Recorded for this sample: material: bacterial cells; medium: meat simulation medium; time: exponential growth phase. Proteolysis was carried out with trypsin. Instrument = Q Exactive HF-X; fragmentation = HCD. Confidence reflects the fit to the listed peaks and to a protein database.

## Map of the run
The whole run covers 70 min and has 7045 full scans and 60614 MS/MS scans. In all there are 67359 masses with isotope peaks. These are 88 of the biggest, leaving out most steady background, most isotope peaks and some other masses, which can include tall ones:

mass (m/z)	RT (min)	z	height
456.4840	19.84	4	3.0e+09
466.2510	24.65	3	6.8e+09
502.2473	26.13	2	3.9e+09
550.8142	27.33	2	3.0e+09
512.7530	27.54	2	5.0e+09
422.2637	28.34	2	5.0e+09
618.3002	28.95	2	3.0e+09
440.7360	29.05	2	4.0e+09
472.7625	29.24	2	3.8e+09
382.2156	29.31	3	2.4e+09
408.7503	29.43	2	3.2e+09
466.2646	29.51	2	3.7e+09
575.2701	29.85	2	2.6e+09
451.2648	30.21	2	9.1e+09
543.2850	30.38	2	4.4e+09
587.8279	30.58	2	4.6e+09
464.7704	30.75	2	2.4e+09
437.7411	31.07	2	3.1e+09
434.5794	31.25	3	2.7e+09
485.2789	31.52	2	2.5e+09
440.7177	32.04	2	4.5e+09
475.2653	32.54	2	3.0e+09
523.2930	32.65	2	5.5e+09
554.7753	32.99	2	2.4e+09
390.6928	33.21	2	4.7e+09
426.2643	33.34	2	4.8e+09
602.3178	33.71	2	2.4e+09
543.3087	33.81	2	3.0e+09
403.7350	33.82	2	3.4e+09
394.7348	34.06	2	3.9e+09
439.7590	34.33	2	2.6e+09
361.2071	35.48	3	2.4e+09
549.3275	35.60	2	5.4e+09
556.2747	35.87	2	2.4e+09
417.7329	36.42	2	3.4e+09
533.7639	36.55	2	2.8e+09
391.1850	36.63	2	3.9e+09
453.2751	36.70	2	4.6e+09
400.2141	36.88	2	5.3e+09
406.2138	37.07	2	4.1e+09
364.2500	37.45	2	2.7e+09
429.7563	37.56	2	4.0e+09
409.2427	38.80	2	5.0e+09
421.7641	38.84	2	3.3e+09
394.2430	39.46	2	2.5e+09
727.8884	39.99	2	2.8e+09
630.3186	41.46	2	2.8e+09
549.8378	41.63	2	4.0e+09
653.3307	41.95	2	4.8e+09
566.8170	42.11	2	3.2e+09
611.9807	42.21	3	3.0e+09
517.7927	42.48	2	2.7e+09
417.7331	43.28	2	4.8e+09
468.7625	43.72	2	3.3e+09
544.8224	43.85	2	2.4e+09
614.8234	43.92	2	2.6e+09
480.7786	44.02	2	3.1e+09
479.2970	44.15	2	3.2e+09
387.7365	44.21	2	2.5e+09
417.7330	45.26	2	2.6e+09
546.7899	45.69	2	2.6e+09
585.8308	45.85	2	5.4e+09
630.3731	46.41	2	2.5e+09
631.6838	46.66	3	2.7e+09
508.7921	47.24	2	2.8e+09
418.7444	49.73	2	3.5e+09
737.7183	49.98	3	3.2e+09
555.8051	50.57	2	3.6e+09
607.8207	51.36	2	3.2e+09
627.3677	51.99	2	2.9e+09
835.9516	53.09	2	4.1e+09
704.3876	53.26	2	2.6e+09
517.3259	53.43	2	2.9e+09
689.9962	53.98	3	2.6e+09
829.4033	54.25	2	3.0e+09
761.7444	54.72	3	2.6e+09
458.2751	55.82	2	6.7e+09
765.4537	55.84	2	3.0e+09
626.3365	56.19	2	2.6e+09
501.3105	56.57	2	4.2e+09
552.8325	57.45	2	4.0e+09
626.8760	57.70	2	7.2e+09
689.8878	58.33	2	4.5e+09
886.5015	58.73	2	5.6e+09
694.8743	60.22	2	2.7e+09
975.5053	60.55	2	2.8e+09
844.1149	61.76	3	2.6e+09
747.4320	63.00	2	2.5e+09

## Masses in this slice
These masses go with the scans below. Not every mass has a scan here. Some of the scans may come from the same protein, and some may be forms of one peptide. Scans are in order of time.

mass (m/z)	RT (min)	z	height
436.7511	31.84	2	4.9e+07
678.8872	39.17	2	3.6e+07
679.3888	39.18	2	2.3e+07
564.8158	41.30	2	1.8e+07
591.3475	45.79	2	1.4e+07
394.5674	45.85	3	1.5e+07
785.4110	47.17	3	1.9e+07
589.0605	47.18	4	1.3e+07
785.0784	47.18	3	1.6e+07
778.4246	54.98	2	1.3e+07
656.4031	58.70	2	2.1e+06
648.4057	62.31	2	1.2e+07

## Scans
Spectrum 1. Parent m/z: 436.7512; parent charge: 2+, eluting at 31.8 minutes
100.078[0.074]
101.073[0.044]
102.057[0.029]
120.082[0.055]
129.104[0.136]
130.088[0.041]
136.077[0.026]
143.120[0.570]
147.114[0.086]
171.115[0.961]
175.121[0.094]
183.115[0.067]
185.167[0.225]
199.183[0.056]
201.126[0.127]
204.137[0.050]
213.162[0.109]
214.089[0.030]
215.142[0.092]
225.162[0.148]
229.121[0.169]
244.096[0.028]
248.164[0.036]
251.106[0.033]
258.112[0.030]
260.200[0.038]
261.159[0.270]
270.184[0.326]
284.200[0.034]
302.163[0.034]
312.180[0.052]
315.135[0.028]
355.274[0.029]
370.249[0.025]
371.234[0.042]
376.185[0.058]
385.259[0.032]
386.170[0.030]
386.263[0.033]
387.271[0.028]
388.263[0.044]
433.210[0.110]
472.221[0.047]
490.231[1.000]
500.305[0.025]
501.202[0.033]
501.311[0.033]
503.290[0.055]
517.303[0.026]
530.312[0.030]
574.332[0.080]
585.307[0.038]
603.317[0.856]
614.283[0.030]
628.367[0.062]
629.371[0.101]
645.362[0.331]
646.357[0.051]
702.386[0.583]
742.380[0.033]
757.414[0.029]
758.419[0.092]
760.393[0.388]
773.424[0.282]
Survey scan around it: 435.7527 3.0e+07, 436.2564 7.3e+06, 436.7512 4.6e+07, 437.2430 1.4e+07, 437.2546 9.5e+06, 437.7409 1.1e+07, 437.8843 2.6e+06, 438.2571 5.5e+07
Peaks accounted for:
147.114	y1
204.137	y2
261.159	y3
376.185	y4
433.210	y5
490.231	y6
603.317	y7
302.163	y7 2+
702.386	y8
773.424	y9
171.115	b2
270.184	b3
129.104	y1-H2O
130.088	y1-NH3
472.221	y6-H2O
585.307	y7-H2O
143.120	a2
185.167	int VL-CO
213.162	int VL
284.200	int AVL
Sequences that fit:
1) VAVLGGDGGK (0.99)
Probable second peptide in the scan: IDAADQLK, 2+, precursor 437.24. Ions: b2 229.121, y2 260.200, y3 388.263, y4 503.290, b6 614.283, y6 645.362, y7 760.393

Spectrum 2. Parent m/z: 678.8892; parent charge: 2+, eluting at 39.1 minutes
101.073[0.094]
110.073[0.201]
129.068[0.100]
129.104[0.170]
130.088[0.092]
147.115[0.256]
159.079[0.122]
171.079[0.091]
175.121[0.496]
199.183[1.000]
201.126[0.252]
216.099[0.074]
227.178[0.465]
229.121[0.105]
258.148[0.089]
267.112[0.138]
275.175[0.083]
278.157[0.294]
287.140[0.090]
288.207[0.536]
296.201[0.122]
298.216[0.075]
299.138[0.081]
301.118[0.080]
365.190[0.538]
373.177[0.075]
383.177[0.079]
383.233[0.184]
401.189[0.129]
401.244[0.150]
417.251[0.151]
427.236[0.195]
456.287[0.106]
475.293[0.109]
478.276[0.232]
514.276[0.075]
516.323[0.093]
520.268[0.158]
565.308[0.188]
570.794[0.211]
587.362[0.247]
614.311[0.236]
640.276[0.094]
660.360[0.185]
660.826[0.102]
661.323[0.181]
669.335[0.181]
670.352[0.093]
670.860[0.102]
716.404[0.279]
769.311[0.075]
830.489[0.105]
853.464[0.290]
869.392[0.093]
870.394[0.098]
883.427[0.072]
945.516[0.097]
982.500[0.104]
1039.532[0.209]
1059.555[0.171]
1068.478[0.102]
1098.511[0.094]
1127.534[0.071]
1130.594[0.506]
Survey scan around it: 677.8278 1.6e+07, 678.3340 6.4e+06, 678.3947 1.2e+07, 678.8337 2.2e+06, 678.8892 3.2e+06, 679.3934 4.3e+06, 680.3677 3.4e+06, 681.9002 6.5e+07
Peaks accounted for:
147.115	y1
275.175	y2
475.293	y4
830.489	y7
945.516	y8
1059.555	y9
1130.594	y10
227.178	b2
298.216	b3
129.104	y1-H2O
130.088	y1-NH3
258.148	y2-NH3
199.183	a2
301.118	int AND
101.073	imm. Q
Sequences that fit:
1) IIANDLNQSIQK (0.95)

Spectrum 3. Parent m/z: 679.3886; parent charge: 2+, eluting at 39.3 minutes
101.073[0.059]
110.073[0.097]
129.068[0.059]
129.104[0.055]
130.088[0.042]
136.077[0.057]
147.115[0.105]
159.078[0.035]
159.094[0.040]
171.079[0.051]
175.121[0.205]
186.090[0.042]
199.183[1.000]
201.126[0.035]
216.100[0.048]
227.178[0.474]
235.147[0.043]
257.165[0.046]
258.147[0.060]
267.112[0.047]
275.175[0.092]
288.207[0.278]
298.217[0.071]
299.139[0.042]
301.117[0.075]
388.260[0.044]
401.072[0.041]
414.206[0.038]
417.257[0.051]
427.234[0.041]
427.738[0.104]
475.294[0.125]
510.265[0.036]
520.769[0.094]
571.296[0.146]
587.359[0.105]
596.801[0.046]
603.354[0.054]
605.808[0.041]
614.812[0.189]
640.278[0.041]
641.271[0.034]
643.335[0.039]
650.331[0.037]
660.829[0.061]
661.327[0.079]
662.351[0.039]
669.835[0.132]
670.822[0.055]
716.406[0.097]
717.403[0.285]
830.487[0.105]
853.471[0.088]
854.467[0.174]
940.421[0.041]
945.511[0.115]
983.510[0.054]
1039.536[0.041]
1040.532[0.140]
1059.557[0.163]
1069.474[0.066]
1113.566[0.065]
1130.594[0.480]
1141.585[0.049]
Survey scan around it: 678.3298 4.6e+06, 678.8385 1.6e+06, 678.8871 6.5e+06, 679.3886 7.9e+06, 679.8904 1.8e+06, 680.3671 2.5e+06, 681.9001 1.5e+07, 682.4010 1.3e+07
Peaks accounted for:
147.115	y1
275.175	y2
388.260	y3
475.294	y4
603.354	y5
717.403	y6
830.487	y7
945.511	y8
1059.557	y9
1130.594	y10
227.178	b2
298.217	b3
129.104	y1-H2O
130.088	y1-NH3
257.165	y2-H2O
258.147	y2-NH3
1113.566	y10-NH3
510.265	b5-NH3
199.183	a2
186.090	int AN
201.126	int SI
216.100	int QS
301.117	int AND
414.206	int IAND
101.073	imm. Q
Sequences that fit:
1) IIANDLNQSIQK as its M+1 isotope (0.99)

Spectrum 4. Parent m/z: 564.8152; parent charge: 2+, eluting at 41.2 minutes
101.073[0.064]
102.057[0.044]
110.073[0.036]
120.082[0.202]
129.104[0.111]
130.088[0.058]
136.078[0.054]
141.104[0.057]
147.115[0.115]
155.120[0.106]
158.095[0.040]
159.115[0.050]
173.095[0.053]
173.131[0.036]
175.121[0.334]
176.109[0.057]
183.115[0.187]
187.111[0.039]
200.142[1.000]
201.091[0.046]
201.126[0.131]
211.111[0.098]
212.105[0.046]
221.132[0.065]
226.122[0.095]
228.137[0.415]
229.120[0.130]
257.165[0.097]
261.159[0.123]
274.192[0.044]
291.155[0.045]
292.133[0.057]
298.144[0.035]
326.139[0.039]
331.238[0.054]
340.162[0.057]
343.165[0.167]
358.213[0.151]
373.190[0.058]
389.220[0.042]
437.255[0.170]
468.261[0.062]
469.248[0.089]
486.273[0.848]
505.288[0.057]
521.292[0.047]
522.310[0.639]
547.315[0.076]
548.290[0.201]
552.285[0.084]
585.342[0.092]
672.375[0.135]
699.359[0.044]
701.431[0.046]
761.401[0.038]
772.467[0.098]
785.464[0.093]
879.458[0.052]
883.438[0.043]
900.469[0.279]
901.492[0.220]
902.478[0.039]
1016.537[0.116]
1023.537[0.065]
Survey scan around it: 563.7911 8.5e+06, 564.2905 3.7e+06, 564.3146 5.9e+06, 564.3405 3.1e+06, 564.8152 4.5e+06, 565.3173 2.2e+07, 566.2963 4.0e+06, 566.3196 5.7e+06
Peaks accounted for:
147.115	y1
261.159	y2
389.220	y3
486.273	y4
585.342	y5
672.375	y6
785.464	y7
228.137	b2
343.165	b3
129.104	y1-H2O
130.088	y1-NH3
468.261	y4-H2O
469.248	y4-NH3
211.111	b2-NH3
326.139	b3-NH3
200.142	a2
159.115	int SV-CO
173.131	int LS-CO
183.115	int LS-H2O
187.111	int SV
201.126	int LS
226.122	int PQ
229.120	int LD
101.073	imm. Q
Sequences that fit:
1) NLDLSVPQNK as its M+1 isotope (0.99)

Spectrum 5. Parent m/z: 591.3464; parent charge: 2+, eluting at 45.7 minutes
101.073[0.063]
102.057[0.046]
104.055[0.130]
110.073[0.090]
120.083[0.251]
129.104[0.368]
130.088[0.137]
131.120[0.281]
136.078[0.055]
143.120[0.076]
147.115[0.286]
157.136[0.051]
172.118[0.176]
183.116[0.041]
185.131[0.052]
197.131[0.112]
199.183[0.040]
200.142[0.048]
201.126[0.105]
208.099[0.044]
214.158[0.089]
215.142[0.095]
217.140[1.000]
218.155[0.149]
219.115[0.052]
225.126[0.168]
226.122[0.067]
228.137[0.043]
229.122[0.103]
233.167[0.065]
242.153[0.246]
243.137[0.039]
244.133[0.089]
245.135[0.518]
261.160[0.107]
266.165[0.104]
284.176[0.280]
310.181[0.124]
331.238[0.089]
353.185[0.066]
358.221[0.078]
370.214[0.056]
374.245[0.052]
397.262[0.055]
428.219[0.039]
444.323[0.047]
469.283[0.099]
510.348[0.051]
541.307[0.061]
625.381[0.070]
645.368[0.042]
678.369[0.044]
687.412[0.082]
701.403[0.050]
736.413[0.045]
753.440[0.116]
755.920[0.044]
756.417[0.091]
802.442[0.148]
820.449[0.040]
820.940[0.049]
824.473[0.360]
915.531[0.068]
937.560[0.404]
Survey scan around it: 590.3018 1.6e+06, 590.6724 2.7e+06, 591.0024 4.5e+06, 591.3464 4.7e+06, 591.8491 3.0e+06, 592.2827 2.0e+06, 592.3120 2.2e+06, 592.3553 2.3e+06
Peaks accounted for:
147.115	y1
284.176	y2
397.262	y3
510.348	y4
625.381	y5
753.440	y6
824.473	y7
937.560	y8
469.283	y8 2+
245.135	b2
358.221	b3
129.104	y1-H2O
130.088	y1-NH3
266.165	y2-H2O
736.413	y6-NH3
217.140	a2
157.136	int IA-CO
185.131	int IA
201.126	int DL-CO
229.122	int DL
428.219	int IAQD
101.073	imm. Q
104.055	imm. M
110.073	imm. H
Sequences that fit:
1) MIIAQDLIHK (0.99)
Probable second peptide in the scan: LQQLEDKLNNELLAK, 3+, precursor 590.34. Ions: y2 218.155, b2 242.153, y3 331.238, b3 370.214, y4 444.323, y6 687.412

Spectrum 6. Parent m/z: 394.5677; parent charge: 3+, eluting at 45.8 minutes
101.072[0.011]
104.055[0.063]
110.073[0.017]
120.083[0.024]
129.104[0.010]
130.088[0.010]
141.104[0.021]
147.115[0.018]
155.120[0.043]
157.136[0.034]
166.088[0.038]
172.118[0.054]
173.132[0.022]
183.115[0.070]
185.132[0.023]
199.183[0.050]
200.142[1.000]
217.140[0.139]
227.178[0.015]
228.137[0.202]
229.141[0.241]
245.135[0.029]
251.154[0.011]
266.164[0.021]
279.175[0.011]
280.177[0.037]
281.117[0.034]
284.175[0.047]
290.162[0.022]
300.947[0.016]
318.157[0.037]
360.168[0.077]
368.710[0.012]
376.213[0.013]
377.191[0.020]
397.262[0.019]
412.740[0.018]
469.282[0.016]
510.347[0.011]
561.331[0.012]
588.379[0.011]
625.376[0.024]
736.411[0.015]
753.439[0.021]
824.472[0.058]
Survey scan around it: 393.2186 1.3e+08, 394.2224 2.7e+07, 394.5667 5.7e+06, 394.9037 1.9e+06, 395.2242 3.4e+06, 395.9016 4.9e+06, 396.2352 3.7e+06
The same neutral mass as scan 5, at another charge and at about the same time. Recurring here: scan 5's y1, y2, y3, y4, y5, y6, y7 and y8 2+.
Peaks accounted for:
147.115	y1
284.175	y2
397.262	y3
510.347	y4
625.376	y5
753.439	y6
824.472	y7
412.740	y7 2+
469.282	y8 2+
245.135	b2
129.104	y1-H2O
130.088	y1-NH3
266.164	y2-H2O
736.411	y6-NH3
368.710	y6-NH3 2+
217.140	a2
101.072	imm. Q
104.055	imm. M
110.073	imm. H
Sequences that fit:
1) MIIAQDLIHK (0.99)

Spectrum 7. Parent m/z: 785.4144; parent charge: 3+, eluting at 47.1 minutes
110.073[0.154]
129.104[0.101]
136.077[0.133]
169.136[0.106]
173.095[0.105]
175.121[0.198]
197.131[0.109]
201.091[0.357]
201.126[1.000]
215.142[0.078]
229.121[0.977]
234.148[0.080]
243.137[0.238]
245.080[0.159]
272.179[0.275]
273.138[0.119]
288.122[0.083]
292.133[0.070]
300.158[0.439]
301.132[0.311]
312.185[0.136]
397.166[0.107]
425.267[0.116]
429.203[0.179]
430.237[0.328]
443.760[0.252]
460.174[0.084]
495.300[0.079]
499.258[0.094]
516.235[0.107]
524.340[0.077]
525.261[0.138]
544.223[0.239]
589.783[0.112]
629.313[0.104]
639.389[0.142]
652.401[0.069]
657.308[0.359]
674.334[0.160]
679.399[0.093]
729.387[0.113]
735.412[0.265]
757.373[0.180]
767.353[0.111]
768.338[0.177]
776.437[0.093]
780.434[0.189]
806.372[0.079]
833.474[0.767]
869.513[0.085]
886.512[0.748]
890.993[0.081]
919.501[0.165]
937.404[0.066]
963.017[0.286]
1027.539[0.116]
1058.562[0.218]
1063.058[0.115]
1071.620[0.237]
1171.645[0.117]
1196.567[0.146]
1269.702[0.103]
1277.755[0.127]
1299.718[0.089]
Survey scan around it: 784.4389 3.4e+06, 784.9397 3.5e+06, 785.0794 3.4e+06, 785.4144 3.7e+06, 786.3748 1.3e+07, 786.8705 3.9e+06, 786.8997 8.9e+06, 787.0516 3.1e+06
Peaks accounted for:
175.121	y1
312.185	y2
425.267	y3
524.340	y4
652.401	y5
886.512	y7
443.760	y7 2+
1058.562	y9
1171.645	y10
1299.718	y11
735.412	y13 2+
833.474	y15 2+
890.993	y16 2+
919.501	y17 2+
963.017	y18 2+
1027.539	y19 2+
1063.058	y20 2+
229.121	b2
300.158	b3
429.203	b4
516.235	b5
776.437	y14-NH3 2+
201.126	a2
169.136	int PV-CO
173.095	int AE-CO
197.131	int PV
201.091	int AE
288.122	int AES
495.300	int PVGLQ
110.073	imm. H
Sequences that fit:
1) DLAESGDPVGLQIGDPHQVIHR as its M+1 isotope (0.99)

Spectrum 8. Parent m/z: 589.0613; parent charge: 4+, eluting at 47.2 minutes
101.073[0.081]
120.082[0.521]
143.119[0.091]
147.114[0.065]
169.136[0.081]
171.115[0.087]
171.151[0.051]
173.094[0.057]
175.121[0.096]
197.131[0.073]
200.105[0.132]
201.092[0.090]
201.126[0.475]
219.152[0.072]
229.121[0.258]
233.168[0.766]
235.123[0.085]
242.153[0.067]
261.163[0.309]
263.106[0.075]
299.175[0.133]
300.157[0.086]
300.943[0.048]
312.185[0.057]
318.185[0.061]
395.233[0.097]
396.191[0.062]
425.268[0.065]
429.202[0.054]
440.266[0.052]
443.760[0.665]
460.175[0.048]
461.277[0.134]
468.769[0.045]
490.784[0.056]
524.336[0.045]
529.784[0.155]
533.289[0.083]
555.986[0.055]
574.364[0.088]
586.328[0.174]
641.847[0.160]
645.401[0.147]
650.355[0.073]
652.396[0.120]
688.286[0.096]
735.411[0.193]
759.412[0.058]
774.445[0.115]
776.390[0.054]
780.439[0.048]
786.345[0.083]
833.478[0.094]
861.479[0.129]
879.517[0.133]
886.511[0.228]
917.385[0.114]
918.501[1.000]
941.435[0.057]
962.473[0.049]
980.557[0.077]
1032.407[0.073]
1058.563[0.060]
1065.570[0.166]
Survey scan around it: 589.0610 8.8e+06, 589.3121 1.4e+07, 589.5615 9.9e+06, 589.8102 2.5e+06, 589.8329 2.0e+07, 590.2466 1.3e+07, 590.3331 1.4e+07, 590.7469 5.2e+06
Peaks accounted for:
175.121	y1
312.185	y2
425.268	y3
524.336	y4
652.396	y5
395.233	y6 2+
886.511	y7
443.760	y7 2+
1058.563	y9
529.784	y9 2+
586.328	y10 2+
650.355	y11 2+
735.411	y13 2+
833.478	y15 2+
555.986	y15 3+
229.121	b2
300.157	b3
429.202	b4
688.286	b7
941.435	b10
318.185	y5-NH3 2+
641.847	y11-NH3 2+
201.126	a2
299.175	int GLQ
101.073	imm. Q
Sequences that fit:
1) DLAESGDPVGLQIGDPHQVIHR (0.99)
Probable second peptide in the scan: LFGSEALSQVK, 2+, precursor 589.83. Ions: y1 147.114, b2 261.163, y4 461.277, y5 574.364, y6 645.401, y7 774.445, y8 861.479, y9 918.501, y10 1065.570

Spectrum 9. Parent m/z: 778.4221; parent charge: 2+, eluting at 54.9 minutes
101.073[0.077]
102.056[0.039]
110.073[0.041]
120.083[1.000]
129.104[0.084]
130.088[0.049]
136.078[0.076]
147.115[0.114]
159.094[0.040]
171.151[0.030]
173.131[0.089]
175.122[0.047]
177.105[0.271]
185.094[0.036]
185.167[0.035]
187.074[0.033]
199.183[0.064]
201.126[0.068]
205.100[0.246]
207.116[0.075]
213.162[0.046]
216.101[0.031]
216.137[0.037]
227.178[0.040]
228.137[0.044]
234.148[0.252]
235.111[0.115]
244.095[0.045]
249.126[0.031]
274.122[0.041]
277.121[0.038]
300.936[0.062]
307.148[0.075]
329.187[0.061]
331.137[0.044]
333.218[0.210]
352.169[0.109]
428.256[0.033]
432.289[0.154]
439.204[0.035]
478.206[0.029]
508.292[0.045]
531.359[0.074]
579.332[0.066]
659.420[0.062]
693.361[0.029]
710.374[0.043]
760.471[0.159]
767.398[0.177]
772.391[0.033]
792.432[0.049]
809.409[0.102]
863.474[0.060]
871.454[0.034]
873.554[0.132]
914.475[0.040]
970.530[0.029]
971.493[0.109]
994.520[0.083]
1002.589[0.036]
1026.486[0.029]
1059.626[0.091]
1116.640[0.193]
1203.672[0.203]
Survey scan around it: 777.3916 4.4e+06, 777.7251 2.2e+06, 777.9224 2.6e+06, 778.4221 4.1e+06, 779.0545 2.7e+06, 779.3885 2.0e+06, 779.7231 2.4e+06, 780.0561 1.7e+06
Peaks accounted for:
147.115	y1
234.148	y2
333.218	y3
432.289	y4
531.359	y5
659.420	y6
760.471	y7
873.554	y8
1002.589	y9
1059.626	y10
1116.640	y11
1203.672	y12
205.100	b2
352.169	b3
439.204	b4
129.104	y1-H2O
130.088	y1-NH3
216.137	y2-H2O
177.105	a2
187.074	int GE
207.116	int FS-CO
228.137	int QV
235.111	int FS
244.095	int GGE
329.187	int TQV
428.256	int TQVV
101.073	imm. Q
102.056	imm. E
120.083	imm. F
Sequences that fit:
1) GFFSGGELTQVVVSK as its M+1 isotope (0.99)

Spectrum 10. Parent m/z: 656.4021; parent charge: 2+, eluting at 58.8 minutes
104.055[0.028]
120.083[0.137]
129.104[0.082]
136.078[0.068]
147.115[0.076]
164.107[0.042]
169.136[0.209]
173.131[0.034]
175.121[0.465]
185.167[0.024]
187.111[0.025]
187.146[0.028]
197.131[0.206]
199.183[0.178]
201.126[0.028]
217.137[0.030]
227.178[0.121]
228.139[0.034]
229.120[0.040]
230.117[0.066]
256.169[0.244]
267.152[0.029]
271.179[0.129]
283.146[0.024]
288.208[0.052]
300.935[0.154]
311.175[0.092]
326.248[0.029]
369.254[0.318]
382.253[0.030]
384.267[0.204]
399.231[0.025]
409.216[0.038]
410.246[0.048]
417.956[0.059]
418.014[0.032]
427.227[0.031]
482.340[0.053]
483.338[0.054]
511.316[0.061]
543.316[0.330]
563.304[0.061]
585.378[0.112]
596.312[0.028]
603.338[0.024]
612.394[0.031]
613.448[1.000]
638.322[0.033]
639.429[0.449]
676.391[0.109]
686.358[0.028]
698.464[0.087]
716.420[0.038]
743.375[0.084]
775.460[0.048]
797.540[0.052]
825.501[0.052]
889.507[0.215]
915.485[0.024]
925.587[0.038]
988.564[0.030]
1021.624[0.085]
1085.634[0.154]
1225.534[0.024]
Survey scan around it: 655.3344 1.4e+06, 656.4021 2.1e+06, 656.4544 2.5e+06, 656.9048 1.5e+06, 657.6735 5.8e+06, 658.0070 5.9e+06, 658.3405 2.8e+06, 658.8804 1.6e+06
Peaks accounted for:
175.121	y1
288.208	y2
563.304	y4
676.391	y5
775.460	y6
889.507	y7
988.564	y8
1085.634	y9
543.316	y9 2+
227.178	b2
271.179	y2-NH3
612.394	y5-CH4SO
825.501	y7-CH4SO
1021.624	y9-CH4SO
511.316	y9-CH4SO 2+
199.183	a2
311.175	int PVN
410.246	int PVNV
104.055	imm. M
Sequences that fit:
1) ILPVNVLM[+15.9949]QLR (0.99)

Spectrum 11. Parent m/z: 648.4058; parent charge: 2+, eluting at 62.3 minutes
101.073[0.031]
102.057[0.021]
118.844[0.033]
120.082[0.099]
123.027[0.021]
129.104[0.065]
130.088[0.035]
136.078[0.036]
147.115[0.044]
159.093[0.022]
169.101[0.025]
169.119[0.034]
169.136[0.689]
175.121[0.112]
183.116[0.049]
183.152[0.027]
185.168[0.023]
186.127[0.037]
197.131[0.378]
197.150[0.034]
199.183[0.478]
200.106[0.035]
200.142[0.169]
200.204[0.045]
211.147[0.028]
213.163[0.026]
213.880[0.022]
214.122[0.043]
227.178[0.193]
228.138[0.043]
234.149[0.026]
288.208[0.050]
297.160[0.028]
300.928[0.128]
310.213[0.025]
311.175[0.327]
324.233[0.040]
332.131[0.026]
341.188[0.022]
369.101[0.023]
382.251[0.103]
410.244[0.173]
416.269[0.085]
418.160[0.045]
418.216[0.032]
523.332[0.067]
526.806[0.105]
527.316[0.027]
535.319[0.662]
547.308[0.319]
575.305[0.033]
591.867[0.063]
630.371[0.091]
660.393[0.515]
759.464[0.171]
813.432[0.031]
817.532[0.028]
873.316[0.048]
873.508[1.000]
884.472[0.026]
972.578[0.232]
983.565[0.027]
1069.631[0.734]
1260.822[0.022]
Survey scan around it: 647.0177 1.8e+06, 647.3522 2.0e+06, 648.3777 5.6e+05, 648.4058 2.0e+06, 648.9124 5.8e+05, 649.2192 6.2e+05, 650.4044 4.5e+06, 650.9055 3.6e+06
Against scan 10, the neutral mass is about 15.99 Da lighter. The peaks in common include that scan's b2, y1 and y2. Shifted by that mass: scan 10's y4 to 547.308, y5 to 660.393, y6 to 759.464, y7 to 873.508, y8 to 972.578.
Peaks accounted for:
175.121	y1
288.208	y2
416.269	y3
547.308	y4
660.393	y5
759.464	y6
873.508	y7
972.578	y8
1069.631	y9
535.319	y9 2+
591.867	y10 2+
227.178	b2
324.233	b3
526.806	y9-NH3 2+
199.183	a2
169.136	int PV-CO
183.152	int LP-CO
185.168	int VL-CO
186.127	int VN-CO
197.131	int PV
211.147	int LP
213.163	int VL
214.122	int VN
311.175	int PVN
410.244	int PVNV
523.332	int PVNVL
101.073	imm. Q
Sequences that fit:
1) ILPVNVLMQLR (0.99)

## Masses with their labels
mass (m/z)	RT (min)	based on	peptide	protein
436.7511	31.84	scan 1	VAVLGGDGGK	GTP cyclohydrolase 1 type 2 homolog (A0A9Q3SVF8)
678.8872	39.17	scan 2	IIANDLNQSIQK	GTP cyclohydrolase 1 type 2 homolog (A0A9Q3SVF8)
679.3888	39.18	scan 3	IIANDLNQSIQK as its M+1 isotope	GTP cyclohydrolase 1 type 2 homolog (A0A9Q3SVF8)
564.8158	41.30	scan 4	NLDLSVPQNK as its M+1 isotope	GTP cyclohydrolase 1 type 2 homolog (A0A9Q3SVF8)
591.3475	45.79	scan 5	MIIAQDLIHK	GTP cyclohydrolase 1 type 2 homolog (A0A9Q3SVF8)
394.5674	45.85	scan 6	MIIAQDLIHK	GTP cyclohydrolase 1 type 2 homolog (A0A9Q3SVF8)
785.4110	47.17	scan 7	DLAESGDPVGLQIGDPHQVIHR as its M+1 isotope	GTP cyclohydrolase 1 type 2 homolog (A0A9Q3SVF8)
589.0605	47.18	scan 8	DLAESGDPVGLQIGDPHQVIHR	GTP cyclohydrolase 1 type 2 homolog (A0A9Q3SVF8)
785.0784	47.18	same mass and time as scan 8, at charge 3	DLAESGDPVGLQIGDPHQVIHR	GTP cyclohydrolase 1 type 2 homolog (A0A9Q3SVF8)
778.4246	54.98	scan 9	GFFSGGELTQVVVSK as its M+1 isotope	polC
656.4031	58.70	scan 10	ILPVNVLM[+15.9949]QLR	polC
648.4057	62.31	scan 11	ILPVNVLMQLR	polC

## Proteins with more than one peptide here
- Scans 1, 2, 3, 4, 5, 6, 7 and 8: 5 peptides of GTP cyclohydrolase 1 type 2 homolog (C122C_1196, A0A9Q3SVF8). These scans cover residues 1-10, 18-39, 75-84 and 166-187 of its 264 residues.
- Scans 9, 10 and 11: 2 peptides of DNA polymerase III PolC-type (polC, A0A9Q3SYX5). These scans cover residues 24-38 and 52-62 of its 1437 residues.